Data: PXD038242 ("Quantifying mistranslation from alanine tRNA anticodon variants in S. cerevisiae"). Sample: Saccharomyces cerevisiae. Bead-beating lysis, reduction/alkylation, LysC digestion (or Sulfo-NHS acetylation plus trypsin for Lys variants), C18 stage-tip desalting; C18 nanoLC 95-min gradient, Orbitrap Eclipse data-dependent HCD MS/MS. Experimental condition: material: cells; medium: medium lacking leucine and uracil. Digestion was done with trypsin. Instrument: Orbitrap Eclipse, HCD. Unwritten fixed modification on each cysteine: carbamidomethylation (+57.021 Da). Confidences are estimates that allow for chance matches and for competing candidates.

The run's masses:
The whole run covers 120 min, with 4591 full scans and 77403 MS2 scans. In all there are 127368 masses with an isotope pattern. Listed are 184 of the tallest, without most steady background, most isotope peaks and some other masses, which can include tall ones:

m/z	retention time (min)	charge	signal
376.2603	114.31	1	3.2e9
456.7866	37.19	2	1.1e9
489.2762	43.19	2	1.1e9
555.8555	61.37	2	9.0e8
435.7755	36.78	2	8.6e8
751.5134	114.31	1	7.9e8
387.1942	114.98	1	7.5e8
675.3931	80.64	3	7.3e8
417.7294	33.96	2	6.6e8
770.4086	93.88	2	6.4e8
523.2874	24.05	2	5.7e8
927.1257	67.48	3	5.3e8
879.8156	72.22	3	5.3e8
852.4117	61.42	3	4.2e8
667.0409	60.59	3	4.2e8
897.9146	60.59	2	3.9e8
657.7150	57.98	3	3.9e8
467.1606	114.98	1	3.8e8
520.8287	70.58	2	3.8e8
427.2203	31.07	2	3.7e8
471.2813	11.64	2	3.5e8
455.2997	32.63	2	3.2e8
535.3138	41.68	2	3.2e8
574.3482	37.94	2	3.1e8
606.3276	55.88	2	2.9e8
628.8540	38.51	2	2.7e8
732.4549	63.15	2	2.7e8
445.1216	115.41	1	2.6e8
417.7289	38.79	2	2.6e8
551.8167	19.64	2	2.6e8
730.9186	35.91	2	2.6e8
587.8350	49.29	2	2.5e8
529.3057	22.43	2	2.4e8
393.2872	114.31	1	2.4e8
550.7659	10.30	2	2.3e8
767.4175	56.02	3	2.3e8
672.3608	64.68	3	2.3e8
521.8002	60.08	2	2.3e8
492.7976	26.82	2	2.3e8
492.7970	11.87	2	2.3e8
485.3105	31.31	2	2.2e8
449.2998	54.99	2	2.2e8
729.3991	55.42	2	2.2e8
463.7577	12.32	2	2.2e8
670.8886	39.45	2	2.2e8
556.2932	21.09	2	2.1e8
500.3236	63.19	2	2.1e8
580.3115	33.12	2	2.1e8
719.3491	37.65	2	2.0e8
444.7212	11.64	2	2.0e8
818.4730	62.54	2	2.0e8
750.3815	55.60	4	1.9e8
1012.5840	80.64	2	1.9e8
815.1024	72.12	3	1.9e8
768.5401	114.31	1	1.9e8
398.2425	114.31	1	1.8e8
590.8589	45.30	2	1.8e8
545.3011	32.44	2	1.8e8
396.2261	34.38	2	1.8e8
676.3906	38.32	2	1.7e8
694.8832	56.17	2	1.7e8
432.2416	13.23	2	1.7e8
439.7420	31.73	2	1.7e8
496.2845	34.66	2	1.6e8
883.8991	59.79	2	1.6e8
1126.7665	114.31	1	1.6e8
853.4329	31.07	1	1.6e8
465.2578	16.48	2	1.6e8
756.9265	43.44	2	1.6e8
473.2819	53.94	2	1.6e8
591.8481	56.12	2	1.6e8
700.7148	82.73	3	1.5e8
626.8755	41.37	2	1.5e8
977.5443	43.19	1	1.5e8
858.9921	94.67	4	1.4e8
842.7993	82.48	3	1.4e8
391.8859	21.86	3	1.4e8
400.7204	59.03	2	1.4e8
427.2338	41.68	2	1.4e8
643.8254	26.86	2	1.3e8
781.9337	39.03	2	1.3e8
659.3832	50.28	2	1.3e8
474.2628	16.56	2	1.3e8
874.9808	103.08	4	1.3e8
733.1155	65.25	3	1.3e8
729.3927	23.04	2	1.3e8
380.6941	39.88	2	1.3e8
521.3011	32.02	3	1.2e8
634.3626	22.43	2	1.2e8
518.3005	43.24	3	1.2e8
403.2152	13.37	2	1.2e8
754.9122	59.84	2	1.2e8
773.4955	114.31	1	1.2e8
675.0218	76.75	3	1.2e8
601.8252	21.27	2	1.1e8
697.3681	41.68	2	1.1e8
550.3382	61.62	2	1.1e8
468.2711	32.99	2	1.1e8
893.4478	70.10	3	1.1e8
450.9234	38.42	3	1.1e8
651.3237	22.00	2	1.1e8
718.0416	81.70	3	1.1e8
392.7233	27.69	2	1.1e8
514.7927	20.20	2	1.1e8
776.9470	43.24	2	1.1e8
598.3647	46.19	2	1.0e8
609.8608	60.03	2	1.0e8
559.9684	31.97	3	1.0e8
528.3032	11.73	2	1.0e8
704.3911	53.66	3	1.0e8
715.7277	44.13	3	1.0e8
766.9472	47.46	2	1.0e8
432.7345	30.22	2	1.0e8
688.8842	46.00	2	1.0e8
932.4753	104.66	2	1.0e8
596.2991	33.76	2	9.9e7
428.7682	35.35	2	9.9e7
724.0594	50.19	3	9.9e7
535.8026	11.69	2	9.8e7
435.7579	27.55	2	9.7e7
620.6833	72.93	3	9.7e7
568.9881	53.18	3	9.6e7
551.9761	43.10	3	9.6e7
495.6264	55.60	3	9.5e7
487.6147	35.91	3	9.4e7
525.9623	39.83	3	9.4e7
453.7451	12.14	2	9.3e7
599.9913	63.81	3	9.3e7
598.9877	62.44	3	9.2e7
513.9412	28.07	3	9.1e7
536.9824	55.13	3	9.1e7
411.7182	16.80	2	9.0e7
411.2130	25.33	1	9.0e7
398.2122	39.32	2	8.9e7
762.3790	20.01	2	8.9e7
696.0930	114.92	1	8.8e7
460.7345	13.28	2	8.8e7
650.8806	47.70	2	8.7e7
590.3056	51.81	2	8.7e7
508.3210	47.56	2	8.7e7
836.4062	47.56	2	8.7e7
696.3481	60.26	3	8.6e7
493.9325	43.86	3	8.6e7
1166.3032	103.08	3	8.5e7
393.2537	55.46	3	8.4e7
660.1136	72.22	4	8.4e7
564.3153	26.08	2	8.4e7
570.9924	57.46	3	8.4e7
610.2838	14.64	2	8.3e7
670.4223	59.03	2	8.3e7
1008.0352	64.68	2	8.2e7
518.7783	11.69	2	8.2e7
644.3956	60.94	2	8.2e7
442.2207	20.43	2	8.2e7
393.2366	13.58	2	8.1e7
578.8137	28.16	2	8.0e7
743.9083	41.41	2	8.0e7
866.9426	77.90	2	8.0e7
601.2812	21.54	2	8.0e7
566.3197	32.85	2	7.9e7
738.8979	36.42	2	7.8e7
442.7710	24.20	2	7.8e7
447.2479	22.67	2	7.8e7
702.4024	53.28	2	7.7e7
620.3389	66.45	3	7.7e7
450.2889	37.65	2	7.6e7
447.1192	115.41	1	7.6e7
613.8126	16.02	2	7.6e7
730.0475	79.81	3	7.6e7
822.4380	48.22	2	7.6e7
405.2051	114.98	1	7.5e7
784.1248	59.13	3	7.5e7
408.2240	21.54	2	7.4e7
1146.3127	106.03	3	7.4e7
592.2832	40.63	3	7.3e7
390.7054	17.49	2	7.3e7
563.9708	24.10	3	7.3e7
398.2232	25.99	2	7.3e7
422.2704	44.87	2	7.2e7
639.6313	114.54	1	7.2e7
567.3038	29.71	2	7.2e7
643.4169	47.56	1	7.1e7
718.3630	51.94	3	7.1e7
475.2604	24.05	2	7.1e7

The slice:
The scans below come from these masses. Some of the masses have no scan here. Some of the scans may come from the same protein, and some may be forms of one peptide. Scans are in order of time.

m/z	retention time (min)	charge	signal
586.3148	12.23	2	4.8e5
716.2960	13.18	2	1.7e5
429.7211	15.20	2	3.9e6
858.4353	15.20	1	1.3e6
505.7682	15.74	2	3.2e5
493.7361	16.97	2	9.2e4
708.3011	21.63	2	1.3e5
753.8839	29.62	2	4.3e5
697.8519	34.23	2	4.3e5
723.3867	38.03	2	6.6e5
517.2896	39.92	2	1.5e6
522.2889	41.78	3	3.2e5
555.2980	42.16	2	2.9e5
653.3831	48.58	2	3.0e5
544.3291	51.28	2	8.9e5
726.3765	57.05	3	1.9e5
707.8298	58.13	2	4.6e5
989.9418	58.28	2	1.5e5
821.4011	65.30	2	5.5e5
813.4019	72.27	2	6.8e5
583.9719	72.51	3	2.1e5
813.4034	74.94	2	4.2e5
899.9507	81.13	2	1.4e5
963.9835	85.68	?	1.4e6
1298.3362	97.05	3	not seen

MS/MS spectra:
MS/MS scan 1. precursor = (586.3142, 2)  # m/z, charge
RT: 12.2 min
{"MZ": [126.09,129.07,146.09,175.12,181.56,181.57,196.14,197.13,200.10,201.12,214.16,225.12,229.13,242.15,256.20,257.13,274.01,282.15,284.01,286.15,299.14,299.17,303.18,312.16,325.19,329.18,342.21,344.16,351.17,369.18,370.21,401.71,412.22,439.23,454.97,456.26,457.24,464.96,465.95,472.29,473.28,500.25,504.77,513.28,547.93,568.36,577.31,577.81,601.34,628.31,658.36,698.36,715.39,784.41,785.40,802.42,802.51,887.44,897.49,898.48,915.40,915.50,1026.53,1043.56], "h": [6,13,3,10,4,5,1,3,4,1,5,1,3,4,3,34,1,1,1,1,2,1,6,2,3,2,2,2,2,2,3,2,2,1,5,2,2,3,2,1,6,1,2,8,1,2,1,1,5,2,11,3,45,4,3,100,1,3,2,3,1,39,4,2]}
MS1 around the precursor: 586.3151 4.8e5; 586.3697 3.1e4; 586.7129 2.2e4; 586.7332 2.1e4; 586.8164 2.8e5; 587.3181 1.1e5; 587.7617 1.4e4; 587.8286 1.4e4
Hits:
1. GAQLSGGQK[Acetyl]QR (near certain)
Protein: ATP-dependent permease MDL1, mitochondrial (MDL1, P33310)
Fragment annotation:
126.09  immonium K(ac)-NH3
129.07  b2
175.12  y1
200.10  AQ internal
201.12  LS internal
214.16  QL-CO internal
229.13  a3
242.15  QL internal
257.13  b3
286.15  y2-NH3
299.17  QK[Acetyl] internal
303.18  y2
329.18  QLS internal
342.21  a4
370.21  b4
401.71  y7^2
439.23  b5-H2O
456.26  y3-NH3
457.24  b5
473.28  y3
513.28  y9-H2O^2
577.31  precursor-H2O^2
577.81  precursor-H2O^2 isotope
601.34  y4
658.36  y5
698.36  y6-NH3
715.39  y6
784.41  y7-H2O
785.40  y7-NH3
802.42  y7
897.49  y8-H2O
898.48  y8-NH3
915.50  y8
1026.53  y9-NH3
1043.56  y9

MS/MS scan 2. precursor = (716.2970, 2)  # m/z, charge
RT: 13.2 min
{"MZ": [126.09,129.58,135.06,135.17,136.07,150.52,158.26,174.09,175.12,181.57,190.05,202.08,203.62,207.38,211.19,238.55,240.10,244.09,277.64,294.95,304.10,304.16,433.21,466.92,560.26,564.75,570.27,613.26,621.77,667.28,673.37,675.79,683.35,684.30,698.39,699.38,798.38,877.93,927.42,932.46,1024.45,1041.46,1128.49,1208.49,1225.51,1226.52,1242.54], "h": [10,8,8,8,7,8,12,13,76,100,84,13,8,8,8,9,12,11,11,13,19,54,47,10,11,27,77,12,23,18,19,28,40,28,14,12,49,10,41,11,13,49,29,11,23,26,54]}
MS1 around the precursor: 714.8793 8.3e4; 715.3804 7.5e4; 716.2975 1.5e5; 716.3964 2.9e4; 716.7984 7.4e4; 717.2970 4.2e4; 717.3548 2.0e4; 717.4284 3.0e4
Hits:
1. [Acetyl]-M[Oxidation]NSNEDIHEER (near certain)
Protein: Probable GTPase-activating protein GYL1 (GYL1, Q04322)
Fragment annotation:
174.09  NS-CO internal
175.12  y1
190.05  b1
202.08  NS internal
240.10  b2-CH4SO
244.09  NE internal
304.10  b2
304.16  y2
433.21  y3
564.75  y9^2
570.27  y4
613.26  y10-NH3^2
621.77  y10^2
683.35  y5
684.30  precursor-CH4SO^2
798.38  y6
927.42  y7
1024.45  y8-NH3
1041.46  y8
1128.49  y9
1225.51  y10-NH3
1226.52  y10-NH3 isotope
1242.54  y10

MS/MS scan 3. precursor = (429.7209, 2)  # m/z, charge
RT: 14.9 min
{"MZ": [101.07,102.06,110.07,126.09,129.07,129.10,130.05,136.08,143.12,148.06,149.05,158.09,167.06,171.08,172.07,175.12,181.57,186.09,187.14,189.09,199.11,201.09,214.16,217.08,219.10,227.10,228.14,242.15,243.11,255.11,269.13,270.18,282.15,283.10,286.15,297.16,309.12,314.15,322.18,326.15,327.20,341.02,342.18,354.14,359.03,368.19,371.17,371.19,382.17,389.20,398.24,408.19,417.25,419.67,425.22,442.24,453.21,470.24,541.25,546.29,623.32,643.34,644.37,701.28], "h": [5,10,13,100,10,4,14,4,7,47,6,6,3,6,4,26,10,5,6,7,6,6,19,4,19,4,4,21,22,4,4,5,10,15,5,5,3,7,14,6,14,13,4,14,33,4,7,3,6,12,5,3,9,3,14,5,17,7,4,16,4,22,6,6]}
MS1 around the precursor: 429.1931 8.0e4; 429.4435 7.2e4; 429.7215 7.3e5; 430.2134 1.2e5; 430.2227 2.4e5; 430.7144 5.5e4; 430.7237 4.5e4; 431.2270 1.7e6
Hits:
1. AGNAGVK[Acetyl]AE (near certain)
Protein: SRP-independent targeting protein 3 (PHO88, P38264)
Fragment annotation:
101.07  a2
102.06  immonium E
126.09  immonium K(ac)-NH3
129.07  b2
130.05  y1-H2O
143.12  immonium K(ac)
148.06  y1
201.09  y2-H2O
219.10  y2
228.14  AGV internal
243.11  b3
286.15  a4
314.15  b4
327.20  GVK[Acetyl] internal
342.18  NAGV internal
354.14  b5-NH3
371.17  b5
371.19  y3-H2O
389.20  y3
398.24  AGVK[Acetyl] internal
442.24  a6
453.21  b6-NH3
470.24  b6
623.32  b7-NH3

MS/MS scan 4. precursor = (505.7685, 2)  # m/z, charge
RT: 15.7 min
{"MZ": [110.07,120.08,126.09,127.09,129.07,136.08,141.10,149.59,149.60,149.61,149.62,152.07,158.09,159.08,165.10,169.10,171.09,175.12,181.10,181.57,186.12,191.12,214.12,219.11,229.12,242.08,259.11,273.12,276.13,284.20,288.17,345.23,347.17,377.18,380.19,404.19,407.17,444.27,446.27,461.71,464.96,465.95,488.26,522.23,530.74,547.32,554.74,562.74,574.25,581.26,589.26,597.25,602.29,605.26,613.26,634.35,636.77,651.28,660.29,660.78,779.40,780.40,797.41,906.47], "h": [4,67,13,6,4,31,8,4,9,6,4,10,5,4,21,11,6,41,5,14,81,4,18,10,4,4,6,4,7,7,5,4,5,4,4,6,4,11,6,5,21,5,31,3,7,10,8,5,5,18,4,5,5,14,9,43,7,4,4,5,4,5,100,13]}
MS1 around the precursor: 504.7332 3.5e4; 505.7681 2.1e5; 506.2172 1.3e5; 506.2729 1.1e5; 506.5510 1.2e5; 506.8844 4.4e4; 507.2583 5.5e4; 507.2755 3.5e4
Hits:
1. NVYSTK[Acetyl]TR (near certain)
Protein: Probable ATP-dependent kinase TDA10 (TDA10, P42938)
Fragment annotation:
126.09  immonium K(ac)-NH3
136.08  immonium Y
158.09  y1-NH3
175.12  y1
186.12  a2
214.12  b2
377.18  b3
446.27  y3
547.32  y4
634.35  y5
779.40  y6-H2O
780.40  y6-NH3
797.41  y6

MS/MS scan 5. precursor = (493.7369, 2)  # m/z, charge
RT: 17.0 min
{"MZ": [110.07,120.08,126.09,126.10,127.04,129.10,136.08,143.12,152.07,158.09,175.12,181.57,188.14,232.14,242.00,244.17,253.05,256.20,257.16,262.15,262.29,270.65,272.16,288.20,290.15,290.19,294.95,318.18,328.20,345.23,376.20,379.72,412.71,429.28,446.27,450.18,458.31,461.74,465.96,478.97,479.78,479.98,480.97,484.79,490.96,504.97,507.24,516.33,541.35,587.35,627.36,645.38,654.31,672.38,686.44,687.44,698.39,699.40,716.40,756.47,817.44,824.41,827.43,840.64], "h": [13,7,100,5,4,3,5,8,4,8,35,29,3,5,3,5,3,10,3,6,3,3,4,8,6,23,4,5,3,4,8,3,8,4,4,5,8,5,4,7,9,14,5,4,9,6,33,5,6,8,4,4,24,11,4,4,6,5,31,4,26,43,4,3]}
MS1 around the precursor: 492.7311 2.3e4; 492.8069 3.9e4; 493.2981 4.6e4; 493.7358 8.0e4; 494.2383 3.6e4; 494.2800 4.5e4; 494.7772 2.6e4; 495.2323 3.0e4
Hits: unassigned

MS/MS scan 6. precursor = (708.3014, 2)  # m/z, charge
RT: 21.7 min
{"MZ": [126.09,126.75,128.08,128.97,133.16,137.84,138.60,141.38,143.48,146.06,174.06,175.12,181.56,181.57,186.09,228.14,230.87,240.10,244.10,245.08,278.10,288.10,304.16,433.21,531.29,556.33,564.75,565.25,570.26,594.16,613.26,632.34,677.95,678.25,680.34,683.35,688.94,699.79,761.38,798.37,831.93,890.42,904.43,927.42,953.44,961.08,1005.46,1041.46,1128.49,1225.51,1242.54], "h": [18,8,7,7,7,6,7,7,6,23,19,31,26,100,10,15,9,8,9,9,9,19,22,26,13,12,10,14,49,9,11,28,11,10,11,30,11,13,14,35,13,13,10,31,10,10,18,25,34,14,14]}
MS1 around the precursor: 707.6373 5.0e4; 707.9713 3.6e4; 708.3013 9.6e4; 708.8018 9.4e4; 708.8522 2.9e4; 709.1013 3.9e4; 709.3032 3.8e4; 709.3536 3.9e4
Relative to scan 2, the neutral mass is about 15.99 Da lighter. Recurring here: scan 2's y4, y5, y6, y7, y8, y9, y9^2 and y10. Moved by the same mass: that scan's b1 to 174.06, b2 to 288.10.
Hits:
1. [Acetyl]-MNSNEDIHEER (near certain)
Protein: Probable GTPase-activating protein GYL1 (GYL1, Q04322)
Fragment annotation:
146.06  a1
174.06  b1
175.12  y1
244.10  NE internal
245.08  ED internal
288.10  b2
304.16  y2
433.21  y3
564.75  y9^2
570.26  y4
613.26  y10-NH3^2
683.35  y5
699.79  precursor-NH3^2
798.37  y6
927.42  y7
1041.46  y8
1128.49  y9
1225.51  y10-NH3
1242.54  y10

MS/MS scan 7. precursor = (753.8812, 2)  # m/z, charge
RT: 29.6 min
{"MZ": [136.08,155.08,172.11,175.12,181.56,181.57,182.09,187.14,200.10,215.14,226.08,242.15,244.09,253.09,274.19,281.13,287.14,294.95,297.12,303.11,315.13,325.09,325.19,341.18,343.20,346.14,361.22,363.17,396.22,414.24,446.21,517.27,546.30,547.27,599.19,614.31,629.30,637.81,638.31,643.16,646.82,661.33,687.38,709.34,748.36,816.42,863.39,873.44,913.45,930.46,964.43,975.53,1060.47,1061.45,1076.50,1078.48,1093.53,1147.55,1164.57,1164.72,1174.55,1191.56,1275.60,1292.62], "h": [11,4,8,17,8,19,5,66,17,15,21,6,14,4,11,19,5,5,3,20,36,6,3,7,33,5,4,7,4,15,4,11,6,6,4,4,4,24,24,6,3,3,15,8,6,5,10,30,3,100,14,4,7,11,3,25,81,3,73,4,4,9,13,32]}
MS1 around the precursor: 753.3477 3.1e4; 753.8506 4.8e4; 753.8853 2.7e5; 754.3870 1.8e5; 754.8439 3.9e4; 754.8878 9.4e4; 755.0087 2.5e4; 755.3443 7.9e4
Hits:
1. TIQAYGGEK[Acetyl]NEVR (near certain)
Protein: ATP-dependent permease MDL1, mitochondrial (MDL1, P33310)
Fragment annotation:
136.08  immonium Y
172.11  QA-CO internal
175.12  y1
187.14  a2
200.10  QA internal
215.14  b2
226.08  NE-H2O internal
242.15  IQ internal
244.09  NE internal
274.19  y2
325.19  b3-H2O
343.20  b3
363.17  QAY internal
396.22  b4-H2O
414.24  b4
517.27  y4
547.27  y9^2
637.81  y11-H2O^2
638.31  y11-H2O^2 isotope
646.82  y11^2
687.38  y5
816.42  y6
873.44  y7
913.45  y8-NH3
930.46  y8
1076.50  y9-NH3
1093.53  y9
1164.57  y10
1275.60  y11-NH3
1292.62  y11

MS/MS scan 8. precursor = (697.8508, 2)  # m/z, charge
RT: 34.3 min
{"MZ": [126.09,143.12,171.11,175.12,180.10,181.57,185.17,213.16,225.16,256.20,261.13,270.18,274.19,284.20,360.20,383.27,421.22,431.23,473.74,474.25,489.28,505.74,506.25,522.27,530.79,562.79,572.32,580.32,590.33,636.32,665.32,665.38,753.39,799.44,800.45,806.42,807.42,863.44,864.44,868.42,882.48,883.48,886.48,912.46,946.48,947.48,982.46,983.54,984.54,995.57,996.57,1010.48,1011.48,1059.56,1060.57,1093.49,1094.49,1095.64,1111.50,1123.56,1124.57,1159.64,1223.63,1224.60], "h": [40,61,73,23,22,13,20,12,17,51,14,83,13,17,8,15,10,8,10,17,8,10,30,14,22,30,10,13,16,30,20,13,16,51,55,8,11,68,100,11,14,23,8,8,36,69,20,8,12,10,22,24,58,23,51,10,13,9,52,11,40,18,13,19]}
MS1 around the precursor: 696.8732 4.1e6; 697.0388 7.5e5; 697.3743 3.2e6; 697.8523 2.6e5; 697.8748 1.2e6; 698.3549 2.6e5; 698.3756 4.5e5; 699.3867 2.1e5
Hits:
1. K[Acetyl]LENDYTSLNR (near certain)
Protein: Probable GTPase-activating protein GYL1 (GYL1, Q04322)
Fragment annotation:
126.09  immonium K(ac)-NH3
143.12  a1
175.12  y1
256.20  a2
284.20  b2
489.28  y4
572.32  y5-H2O
590.33  y5
753.39  y6
868.42  y7
982.46  y8
1093.49  y9-H2O
1094.49  y9-NH3
1111.50  y9
1224.60  y10

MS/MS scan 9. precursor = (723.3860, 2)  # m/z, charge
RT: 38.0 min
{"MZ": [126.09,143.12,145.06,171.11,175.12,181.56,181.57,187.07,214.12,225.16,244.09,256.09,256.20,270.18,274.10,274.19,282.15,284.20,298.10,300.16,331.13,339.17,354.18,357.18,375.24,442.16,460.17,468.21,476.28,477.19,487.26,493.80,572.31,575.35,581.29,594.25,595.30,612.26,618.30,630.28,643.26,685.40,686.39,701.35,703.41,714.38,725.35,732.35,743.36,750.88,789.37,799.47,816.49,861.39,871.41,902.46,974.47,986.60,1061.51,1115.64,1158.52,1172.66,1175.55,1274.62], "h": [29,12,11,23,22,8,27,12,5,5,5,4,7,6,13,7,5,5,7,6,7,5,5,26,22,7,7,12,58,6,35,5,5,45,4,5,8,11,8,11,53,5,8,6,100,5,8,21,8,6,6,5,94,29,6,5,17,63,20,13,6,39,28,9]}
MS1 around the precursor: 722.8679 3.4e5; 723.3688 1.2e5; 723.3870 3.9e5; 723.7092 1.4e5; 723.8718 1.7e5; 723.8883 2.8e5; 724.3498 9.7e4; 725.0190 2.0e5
Hits:
1. SGEGEK[Acetyl]LQVTTVR (near certain)
Protein: SRP-independent targeting protein 3 (PHO88, P38264)
Fragment annotation:
126.09  immonium K(ac)-NH3
143.12  immonium K(ac)
145.06  b2
175.12  y1
187.07  GE internal
244.09  GEG internal
256.09  b3-H2O
256.20  K[Acetyl]L-CO internal
274.10  b3
274.19  y2
282.15  EK[Acetyl]-H2O internal
284.20  K[Acetyl]L internal
300.16  EK[Acetyl] internal
331.13  b4
339.17  GEK[Acetyl]-H2O internal
357.18  GEK[Acetyl] internal
375.24  y3
442.16  b5-H2O
460.17  b5
476.28  y4
493.80  y8^2
575.35  y5
612.26  b6-H2O
630.28  b6
685.40  y6-H2O
686.39  y6-NH3
703.41  y6
714.38  precursor-H2O^2
725.35  b7-H2O
743.36  b7
799.47  y7-NH3
816.49  y7
871.41  b8
986.60  y8
1115.64  y9
1172.66  y10

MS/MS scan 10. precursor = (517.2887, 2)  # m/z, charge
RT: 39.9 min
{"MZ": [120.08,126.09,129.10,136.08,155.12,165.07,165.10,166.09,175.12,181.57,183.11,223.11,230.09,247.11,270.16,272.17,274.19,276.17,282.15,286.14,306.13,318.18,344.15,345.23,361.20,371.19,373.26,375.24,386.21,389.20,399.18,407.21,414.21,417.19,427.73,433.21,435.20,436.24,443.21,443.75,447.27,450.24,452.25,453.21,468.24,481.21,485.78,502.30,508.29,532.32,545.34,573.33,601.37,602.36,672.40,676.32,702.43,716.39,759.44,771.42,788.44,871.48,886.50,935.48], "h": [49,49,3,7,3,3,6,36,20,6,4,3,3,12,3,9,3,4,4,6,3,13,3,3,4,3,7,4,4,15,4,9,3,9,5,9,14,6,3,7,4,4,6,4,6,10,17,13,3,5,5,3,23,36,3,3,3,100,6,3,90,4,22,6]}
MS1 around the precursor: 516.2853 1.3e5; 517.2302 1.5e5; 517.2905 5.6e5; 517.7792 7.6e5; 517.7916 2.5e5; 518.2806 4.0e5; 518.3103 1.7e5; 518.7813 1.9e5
Hits:
1. FK[Acetyl]DVEVVR (near certain)
Protein: Cell division control protein 73 (CDC73, Q06697)
Fragment annotation:
120.08  immonium F
126.09  immonium K(ac)-NH3
175.12  y1
274.19  y2
318.18  b2
344.15  DVE internal
373.26  y3
433.21  b3
443.21  DVEV internal
443.75  y7^2
502.30  y4
508.29  precursor-H2O^2
601.37  y5
716.39  y6
886.50  y7

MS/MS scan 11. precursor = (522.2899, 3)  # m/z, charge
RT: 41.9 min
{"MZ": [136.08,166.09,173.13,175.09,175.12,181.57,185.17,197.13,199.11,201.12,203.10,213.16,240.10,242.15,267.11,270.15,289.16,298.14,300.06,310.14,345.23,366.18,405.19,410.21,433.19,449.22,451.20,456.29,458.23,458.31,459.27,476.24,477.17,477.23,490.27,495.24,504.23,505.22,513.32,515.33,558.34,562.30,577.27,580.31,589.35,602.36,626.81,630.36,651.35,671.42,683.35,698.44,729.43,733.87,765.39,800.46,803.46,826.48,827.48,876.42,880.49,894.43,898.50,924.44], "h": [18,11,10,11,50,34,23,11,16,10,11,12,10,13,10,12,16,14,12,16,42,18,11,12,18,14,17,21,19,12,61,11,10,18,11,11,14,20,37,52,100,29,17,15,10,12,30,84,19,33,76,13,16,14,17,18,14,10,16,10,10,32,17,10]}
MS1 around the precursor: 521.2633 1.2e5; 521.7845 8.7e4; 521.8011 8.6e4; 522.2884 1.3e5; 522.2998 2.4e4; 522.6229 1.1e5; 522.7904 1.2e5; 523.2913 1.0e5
Hits:
1. EHVTIANELVK[Acetyl]NR (near certain)
Protein: Probable GTPase-activating protein GYL1 (GYL1, Q04322)
Fragment annotation:
175.12  y1
267.11  b2
289.16  y2
366.18  b3
449.22  b4-H2O
459.27  y3
558.34  y4
562.30  b5-H2O
580.31  b5
651.35  b6
671.42  y5
765.39  b7
800.46  y6
876.42  b8-H2O
894.43  b8

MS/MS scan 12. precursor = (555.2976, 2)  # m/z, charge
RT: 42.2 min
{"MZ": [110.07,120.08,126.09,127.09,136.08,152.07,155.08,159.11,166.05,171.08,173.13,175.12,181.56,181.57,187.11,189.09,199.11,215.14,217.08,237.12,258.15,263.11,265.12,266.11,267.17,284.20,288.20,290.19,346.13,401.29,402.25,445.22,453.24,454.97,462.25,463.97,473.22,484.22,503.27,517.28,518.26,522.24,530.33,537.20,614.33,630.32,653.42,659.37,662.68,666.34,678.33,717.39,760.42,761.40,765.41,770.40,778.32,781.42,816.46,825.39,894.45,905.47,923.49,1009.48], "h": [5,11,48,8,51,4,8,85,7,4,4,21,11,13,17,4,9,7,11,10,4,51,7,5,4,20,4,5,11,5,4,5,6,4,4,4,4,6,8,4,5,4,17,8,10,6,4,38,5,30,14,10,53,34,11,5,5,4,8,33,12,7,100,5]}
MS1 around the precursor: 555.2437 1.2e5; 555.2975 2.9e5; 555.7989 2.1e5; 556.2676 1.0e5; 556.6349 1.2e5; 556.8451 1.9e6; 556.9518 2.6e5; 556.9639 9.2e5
Hits:
1. SVYTEEIIR (near certain)
Protein: Translation initiation factor eIF2 assembly protein (CDC123, Q05791)
Fragment annotation:
136.08  immonium Y
159.11  a2
175.12  y1
187.11  b2
237.12  YT-CO internal
265.12  YT internal
288.20  y2
401.29  y3
453.24  y7-H2O^2
462.25  y7^2
503.27  y8-NH3^2
530.33  y4
659.37  y5
760.42  y6
905.47  y7-H2O
923.49  y7

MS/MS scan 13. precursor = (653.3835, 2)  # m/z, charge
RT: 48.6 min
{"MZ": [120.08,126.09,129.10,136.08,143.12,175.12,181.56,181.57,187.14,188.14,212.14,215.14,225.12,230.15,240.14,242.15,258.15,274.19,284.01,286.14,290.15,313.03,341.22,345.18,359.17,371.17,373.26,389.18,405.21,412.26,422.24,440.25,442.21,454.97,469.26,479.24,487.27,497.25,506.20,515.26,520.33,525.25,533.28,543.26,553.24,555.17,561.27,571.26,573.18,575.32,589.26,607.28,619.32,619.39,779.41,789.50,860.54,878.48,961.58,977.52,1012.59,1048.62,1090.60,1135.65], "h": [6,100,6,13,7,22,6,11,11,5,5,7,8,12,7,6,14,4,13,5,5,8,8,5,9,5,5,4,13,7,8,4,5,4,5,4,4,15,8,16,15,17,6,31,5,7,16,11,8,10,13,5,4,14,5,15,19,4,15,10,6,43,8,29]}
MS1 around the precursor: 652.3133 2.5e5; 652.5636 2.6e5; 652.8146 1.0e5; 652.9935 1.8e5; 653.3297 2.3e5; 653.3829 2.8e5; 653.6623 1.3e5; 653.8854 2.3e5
Hits:
1. K[Acetyl]SSTAK[Acetyl]VFVVR (very likely)
Protein: Small ribosomal subunit protein uS9m (MRPS9, P38120)
Fragment annotation:
120.08  immonium F
126.09  immonium K(ac)-NH3
143.12  a1
175.12  y1
230.15  a2
240.14  b2-H2O
258.15  b2
274.19  y2
341.22  AK[Acetyl]V internal
345.18  b3
373.26  y3
520.33  y4
619.39  y5
789.50  y6
860.54  y7
961.58  y8
1048.62  y9
1135.65  y10

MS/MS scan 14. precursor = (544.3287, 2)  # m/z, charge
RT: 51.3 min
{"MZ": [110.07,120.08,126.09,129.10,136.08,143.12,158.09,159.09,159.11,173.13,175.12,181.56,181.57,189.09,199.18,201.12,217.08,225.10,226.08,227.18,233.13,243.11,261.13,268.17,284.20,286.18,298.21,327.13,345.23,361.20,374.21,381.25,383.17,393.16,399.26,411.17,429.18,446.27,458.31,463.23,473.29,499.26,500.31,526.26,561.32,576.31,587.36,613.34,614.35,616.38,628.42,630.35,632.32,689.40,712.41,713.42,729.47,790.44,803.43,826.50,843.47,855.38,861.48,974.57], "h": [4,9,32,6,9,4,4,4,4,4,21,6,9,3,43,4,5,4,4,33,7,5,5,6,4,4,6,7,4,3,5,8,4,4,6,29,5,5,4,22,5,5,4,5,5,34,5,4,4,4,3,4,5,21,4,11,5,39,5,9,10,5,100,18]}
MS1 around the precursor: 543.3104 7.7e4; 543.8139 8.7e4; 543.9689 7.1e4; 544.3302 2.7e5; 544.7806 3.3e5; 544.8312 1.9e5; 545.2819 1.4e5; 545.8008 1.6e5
Hits:
1. ILATLLSNSR (near certain)
Protein: Probable GTPase-activating protein GYL1 (GYL1, Q04322)
Fragment annotation:
158.09  y1-NH3
173.13  LS-CO internal
175.12  y1
199.18  a2
201.12  LS internal
227.18  b2
268.17  LAT-H2O internal
286.18  LAT internal
298.21  b3
381.25  b4-H2O
399.26  b4
463.23  y4
576.31  y5
689.40  y6
790.44  y7
843.47  y8-H2O
861.48  y8
974.57  y9

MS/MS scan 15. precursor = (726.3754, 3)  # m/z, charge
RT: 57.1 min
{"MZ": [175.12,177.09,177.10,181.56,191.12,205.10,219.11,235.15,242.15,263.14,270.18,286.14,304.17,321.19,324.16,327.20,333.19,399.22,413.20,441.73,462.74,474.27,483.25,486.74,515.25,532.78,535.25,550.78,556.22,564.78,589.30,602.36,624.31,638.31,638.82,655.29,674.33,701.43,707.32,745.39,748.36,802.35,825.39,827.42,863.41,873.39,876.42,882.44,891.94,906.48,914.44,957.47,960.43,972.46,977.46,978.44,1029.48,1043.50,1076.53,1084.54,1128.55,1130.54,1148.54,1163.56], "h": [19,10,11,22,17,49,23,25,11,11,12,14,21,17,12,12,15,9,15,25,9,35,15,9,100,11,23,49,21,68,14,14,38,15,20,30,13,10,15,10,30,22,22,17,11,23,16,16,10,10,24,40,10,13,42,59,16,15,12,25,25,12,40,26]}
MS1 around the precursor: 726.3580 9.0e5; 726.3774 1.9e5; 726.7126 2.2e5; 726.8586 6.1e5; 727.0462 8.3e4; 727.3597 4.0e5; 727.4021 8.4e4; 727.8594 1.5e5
Hits:
1. LSSDASIVAK[Acetyl]SVTQNVSDGTR (very likely)
Protein: ATP-dependent permease MDL1, mitochondrial (MDL1, P33310)
Fragment annotation:
175.12  y1
333.19  y3
535.25  y5
674.33  b7
748.36  y7
876.42  y8
960.43  y9-NH3
977.46  y9
1076.53  y10
1084.54  b11-NH3
1163.56  y11

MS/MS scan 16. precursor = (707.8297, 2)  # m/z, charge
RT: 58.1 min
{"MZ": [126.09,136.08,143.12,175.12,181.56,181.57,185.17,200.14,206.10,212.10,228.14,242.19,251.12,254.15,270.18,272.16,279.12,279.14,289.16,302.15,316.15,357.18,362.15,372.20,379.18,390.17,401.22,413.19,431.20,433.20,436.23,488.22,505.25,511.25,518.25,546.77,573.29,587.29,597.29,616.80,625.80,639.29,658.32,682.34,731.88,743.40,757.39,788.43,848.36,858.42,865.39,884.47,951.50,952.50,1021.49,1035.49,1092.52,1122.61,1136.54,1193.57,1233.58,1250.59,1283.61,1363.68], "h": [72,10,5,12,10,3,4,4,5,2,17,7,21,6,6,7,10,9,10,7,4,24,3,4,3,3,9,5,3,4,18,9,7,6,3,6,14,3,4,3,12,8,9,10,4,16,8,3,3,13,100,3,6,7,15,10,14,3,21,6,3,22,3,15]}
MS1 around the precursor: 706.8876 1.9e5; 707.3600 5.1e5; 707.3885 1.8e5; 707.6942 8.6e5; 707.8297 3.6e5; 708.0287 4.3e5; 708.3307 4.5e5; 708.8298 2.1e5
Hits:
1. MFTK[Acetyl]PEYWDR (near certain)
Protein: Cell division control protein 73 (CDC73, Q06697)
Fragment annotation:
126.09  immonium K(ac)-NH3
136.08  immonium Y
143.12  immonium K(ac)
175.12  y1
251.12  a2
279.12  b2
362.15  b3-H2O
390.17  PEY internal
433.20  y6^2
518.25  y7^2
639.29  y4
848.36  y6-NH3
865.39  y6
1035.49  y7
1136.54  y8
1283.61  y9

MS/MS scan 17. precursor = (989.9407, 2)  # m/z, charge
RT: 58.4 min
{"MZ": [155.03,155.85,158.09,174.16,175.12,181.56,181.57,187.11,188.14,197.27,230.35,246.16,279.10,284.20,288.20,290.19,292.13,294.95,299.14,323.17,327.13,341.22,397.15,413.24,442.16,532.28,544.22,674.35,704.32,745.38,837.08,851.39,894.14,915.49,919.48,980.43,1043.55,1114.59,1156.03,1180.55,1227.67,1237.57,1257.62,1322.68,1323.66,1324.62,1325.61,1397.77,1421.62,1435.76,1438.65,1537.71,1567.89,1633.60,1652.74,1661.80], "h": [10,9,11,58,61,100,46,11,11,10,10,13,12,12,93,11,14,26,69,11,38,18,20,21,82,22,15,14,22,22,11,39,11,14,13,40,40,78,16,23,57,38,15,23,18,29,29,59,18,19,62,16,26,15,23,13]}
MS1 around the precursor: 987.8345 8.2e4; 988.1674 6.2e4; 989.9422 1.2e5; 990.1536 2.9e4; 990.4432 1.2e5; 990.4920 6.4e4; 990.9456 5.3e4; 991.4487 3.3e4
Hits:
1. YYDVNSGSIEFGDEDIR (near certain)
Protein: ATP-dependent permease MDL1, mitochondrial (MDL1, P33310)
Fragment annotation:
158.09  y1-NH3
175.12  y1
279.10  YD internal
288.20  y2
299.14  a2
327.13  b2
442.16  b3
532.28  y4
704.32  y6
851.39  y7
980.43  y8
1180.55  y10
1237.57  y11
1324.62  y12
1325.61  y12 isotope
1421.62  y13-NH3
1438.65  y13
1537.71  y14
1652.74  y15

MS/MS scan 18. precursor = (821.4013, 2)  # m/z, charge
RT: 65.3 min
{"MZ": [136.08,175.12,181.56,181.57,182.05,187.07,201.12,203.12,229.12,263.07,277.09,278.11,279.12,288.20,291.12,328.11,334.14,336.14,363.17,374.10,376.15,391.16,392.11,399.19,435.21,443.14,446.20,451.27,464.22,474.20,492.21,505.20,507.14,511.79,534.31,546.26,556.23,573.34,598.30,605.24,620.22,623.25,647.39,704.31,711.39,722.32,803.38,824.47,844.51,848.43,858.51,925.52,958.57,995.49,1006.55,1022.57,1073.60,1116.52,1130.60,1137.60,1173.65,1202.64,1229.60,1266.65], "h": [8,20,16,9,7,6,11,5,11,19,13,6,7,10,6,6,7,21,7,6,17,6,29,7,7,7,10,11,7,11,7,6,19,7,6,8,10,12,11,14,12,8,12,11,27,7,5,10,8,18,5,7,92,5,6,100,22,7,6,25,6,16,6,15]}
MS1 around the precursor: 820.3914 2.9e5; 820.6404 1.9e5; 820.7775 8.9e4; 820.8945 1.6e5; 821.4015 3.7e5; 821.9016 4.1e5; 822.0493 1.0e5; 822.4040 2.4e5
Hits:
1. IDM[Oxidation]EDPTIIM[Oxidation]YIR (near certain)
Protein: SRP-independent targeting protein 3 (PHO88, P38264)
Fragment annotation:
136.08  immonium Y
175.12  y1
201.12  a2
229.12  b2
288.20  y2
374.10  DM[Oxidation]E-H2O internal
376.15  b3
392.11  DM[Oxidation]E internal
451.27  y3
505.20  b4
507.14  DM[Oxidation]ED internal
511.79  y8^2
534.31  y4-CH4SO
556.23  b5-CH4SO
598.30  y4
620.22  b5
647.39  y5-CH4SO
711.39  y5
824.47  y6
925.52  y7
958.57  y8-CH4SO
1022.57  y8
1073.60  y9-CH4SO
1137.60  y9
1202.64  y10-CH4SO
1266.65  y10

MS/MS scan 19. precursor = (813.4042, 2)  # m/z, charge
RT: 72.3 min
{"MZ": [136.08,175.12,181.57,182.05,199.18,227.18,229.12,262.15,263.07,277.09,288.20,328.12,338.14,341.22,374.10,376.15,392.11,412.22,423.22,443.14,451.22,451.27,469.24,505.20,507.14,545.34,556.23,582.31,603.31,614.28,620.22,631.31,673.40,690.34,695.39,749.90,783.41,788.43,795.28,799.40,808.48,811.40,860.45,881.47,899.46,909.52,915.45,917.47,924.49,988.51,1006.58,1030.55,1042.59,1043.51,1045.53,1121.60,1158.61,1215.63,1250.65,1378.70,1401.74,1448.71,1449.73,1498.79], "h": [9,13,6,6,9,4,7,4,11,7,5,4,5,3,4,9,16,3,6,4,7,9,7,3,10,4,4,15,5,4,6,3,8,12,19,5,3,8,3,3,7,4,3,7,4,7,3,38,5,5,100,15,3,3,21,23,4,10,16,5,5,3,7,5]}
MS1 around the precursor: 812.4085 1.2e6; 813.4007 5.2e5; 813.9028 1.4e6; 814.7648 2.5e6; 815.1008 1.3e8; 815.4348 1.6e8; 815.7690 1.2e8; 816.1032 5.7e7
Against scan 18, this peptide measures about 15.99 Da lighter. Recurring here: that scan's b2, b3, b4, b5, y1, y2 and y3. Moved by the same mass: that scan's y4 to 582.31, y5 to 695.39, y6 to 808.48, y7 to 909.52, y8 to 1006.58.
Hits:
1. IDM[Oxidation]EDPTIIMYIR (near certain)
Protein: SRP-independent targeting protein 3 (PHO88, P38264)
Fragment annotation:
136.08  immonium Y
175.12  y1
199.18  II-CO internal
227.18  II internal
229.12  b2
263.07  DM[Oxidation] internal
277.09  M[Oxidation]E internal
288.20  y2
374.10  DM[Oxidation]E-H2O internal
376.15  b3
392.11  DM[Oxidation]E internal
451.27  y3
505.20  b4
507.14  DM[Oxidation]ED internal
556.23  b5-CH4SO
582.31  y4
620.22  b5
690.34  y11-H2O^2
695.39  y5
808.48  y6
909.52  y7
1006.58  y8
1121.60  y9
1250.65  y10
1448.71  y12-CH4SO

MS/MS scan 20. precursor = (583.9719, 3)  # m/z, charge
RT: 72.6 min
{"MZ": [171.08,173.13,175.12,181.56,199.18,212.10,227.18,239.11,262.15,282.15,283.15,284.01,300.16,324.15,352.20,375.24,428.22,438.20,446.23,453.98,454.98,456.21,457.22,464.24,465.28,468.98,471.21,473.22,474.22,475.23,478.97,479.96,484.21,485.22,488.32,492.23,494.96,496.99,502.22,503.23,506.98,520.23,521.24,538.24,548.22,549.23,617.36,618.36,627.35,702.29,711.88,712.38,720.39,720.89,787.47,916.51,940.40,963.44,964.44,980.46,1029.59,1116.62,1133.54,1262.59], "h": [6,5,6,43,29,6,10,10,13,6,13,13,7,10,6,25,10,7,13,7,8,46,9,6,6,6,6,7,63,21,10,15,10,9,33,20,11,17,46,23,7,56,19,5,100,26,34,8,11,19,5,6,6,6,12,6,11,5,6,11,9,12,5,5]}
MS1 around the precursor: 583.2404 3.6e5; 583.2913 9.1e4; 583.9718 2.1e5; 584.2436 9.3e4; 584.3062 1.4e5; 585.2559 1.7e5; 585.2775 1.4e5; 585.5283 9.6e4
Hits:
1. YFWHSLEK[Acetyl]ELISR (near certain)
Protein: Cell division control protein 73 (CDC73, Q06697)
Fragment annotation:
175.12  y1
262.15  y2
283.15  a2
375.24  y3
471.21  FWH internal
473.22  b7-H2O^2
488.32  y4
617.36  y5
627.35  y10^2
711.88  y11-NH3^2
712.38  y11-NH3^2 isotope
720.39  y11^2
720.89  y11^2 isotope
787.47  y6
916.51  y7
963.44  b7
964.44  b7 isotope
1029.59  y8
1116.62  y9
1133.54  b8
1262.59  b9

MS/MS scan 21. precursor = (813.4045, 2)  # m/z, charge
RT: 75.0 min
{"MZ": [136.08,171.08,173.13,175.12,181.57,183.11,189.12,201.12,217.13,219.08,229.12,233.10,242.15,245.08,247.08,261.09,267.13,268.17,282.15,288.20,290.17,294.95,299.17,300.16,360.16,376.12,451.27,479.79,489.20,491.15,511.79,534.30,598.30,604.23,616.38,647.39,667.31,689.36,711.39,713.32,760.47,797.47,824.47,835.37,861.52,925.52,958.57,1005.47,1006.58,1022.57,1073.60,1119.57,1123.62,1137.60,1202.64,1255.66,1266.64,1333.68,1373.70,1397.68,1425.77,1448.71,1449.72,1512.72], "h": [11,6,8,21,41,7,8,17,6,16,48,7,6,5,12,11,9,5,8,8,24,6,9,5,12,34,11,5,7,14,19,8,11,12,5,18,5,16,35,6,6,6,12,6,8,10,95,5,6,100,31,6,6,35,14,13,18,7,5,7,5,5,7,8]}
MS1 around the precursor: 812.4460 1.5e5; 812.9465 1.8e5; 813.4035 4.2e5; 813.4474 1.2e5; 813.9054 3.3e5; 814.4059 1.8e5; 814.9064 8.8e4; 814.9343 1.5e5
The same precursor as scan 19, but 3 min later. A modification may sit on another residue here, which would move the fragments between the two sites. Recurring here: scan 19's b2, y1, y2 and y3.
Hits:
1. IDMEDPTIIM[Oxidation]YIR (near certain)
Protein: SRP-independent targeting protein 3 (PHO88, P38264)
Fragment annotation:
136.08  immonium Y
175.12  y1
201.12  a2
219.08  DM-CO internal
229.12  b2
233.10  ME-CO internal
245.08  ED internal
247.08  DM internal
261.09  ME internal
288.20  y2
360.16  b3
376.12  DME internal
451.27  y3
479.79  y8-CH4SO^2
489.20  b4
491.15  DMED internal
511.79  y8^2
534.30  y4-CH4SO
598.30  y4
604.23  b5
647.39  y5-CH4SO
711.39  y5
760.47  y6-CH4SO
824.47  y6
861.52  y7-CH4SO
925.52  y7
958.57  y8-CH4SO
1022.57  y8
1073.60  y9-CH4SO
1137.60  y9
1202.64  y10-CH4SO
1266.64  y10
1333.68  y11-CH4SO
1397.68  y11
1448.71  y12-CH4SO
1449.72  y12-CH4SO isotope
1512.72  y12

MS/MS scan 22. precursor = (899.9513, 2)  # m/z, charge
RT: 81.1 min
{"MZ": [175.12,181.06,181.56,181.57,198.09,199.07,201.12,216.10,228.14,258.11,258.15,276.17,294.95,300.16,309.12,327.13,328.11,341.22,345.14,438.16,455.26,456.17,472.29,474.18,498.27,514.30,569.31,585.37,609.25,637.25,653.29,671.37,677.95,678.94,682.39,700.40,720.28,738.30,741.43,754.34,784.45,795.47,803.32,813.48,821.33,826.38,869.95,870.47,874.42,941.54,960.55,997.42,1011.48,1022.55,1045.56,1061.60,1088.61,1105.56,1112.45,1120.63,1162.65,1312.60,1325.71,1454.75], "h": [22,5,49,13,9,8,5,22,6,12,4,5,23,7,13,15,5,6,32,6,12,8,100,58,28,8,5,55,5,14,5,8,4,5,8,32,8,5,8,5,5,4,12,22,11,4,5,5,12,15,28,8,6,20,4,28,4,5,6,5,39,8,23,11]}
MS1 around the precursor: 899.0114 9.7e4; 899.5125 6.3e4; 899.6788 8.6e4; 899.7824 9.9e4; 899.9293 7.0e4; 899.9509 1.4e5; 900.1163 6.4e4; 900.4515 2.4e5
Hits:
1. [Acetyl]-SSQEYTTFIDIPVTR (near certain)
Protein: Translation initiation factor eIF2 assembly protein (CDC123, Q05791)
Fragment annotation:
175.12  y1
198.09  SQ-H2O internal
199.07  b2-H2O
201.12  VT internal
216.10  SQ internal
258.11  QE internal
276.17  y2
327.13  b3-H2O
328.11  b3-NH3
345.14  b3
455.26  y4-NH3
456.17  b4-H2O
472.29  y4
474.18  b4
585.37  y5
609.25  a5
637.25  b5
682.39  y6-H2O
700.40  y6
720.28  b6-H2O
738.30  b6
795.47  y7-H2O
813.48  y7
821.33  b7-H2O
960.55  y8
1061.60  y9
1162.65  y10
1325.71  y11
1454.75  y12

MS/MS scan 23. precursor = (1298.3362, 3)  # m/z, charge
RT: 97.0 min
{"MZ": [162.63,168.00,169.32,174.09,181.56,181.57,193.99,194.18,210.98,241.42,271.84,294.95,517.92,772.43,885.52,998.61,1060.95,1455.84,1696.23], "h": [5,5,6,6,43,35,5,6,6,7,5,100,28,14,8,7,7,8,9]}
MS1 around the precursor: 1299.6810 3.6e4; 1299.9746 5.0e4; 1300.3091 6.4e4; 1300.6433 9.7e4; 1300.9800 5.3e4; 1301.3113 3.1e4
Hits: no confident match

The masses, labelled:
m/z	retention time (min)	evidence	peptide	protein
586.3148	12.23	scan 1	GAQLSGGQK[Acetyl]QR	MDL1
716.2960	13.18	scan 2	[Acetyl]-M[Oxidation]NSNEDIHEER	GYL1
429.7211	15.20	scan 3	AGNAGVK[Acetyl]AE	PHO88
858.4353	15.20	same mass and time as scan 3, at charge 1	AGNAGVK[Acetyl]AE	PHO88
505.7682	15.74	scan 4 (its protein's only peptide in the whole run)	NVYSTK[Acetyl]TR	TDA10 (rests on one peptide)
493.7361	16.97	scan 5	unlabelled	-
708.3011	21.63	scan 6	[Acetyl]-MNSNEDIHEER	GYL1
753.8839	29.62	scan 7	TIQAYGGEK[Acetyl]NEVR	MDL1
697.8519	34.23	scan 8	K[Acetyl]LENDYTSLNR	GYL1
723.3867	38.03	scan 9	SGEGEK[Acetyl]LQVTTVR	PHO88
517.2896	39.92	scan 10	FK[Acetyl]DVEVVR	CDC73
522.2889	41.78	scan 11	EHVTIANELVK[Acetyl]NR	GYL1
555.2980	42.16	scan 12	SVYTEEIIR	CDC123
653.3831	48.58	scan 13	K[Acetyl]SSTAK[Acetyl]VFVVR	MRPS9
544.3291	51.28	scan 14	ILATLLSNSR	GYL1
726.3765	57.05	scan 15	LSSDASIVAK[Acetyl]SVTQNVSDGTR	MDL1
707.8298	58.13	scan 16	MFTK[Acetyl]PEYWDR	CDC73
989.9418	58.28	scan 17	YYDVNSGSIEFGDEDIR	MDL1
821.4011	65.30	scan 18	IDM[Oxidation]EDPTIIM[Oxidation]YIR	PHO88
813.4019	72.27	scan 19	IDM[Oxidation]EDPTIIMYIR	PHO88
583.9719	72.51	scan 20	YFWHSLEK[Acetyl]ELISR	CDC73
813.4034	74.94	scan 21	IDMEDPTIIM[Oxidation]YIR	PHO88
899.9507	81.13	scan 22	[Acetyl]-SSQEYTTFIDIPVTR	CDC123
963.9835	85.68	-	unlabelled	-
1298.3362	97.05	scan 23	unlabelled	-

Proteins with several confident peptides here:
- Scans 1, 7, 15 and 17: 4 peptides of ATP-dependent permease MDL1, mitochondrial (MDL1, P33310). These scans cover residues 216-236, 304-316, 483-499 and 571-581 of its 695 residues.
- Scans 2, 6, 8, 11 and 14: 4 peptides of Probable GTPase-activating protein GYL1 (GYL1, Q04322). These scans cover residues 1-11, 484-493 and 589-612 of its 720 residues.
- Scans 3, 9, 18, 19 and 21: 3 peptides of SRP-independent targeting protein 3 (PHO88, P38264). These scans cover residues 21-33, 73-85 and 180-188 of its 188 residues.
- Scans 10, 16 and 20: 3 peptides of Cell division control protein 73 (CDC73, Q06697). These scans cover residues 301-310 and 370-390 of its 393 residues.
- Scans 12 and 22: 2 peptides of Translation initiation factor eIF2 assembly protein (CDC123, Q05791). These scans cover residues 2-16 and 67-75 of its 360 residues.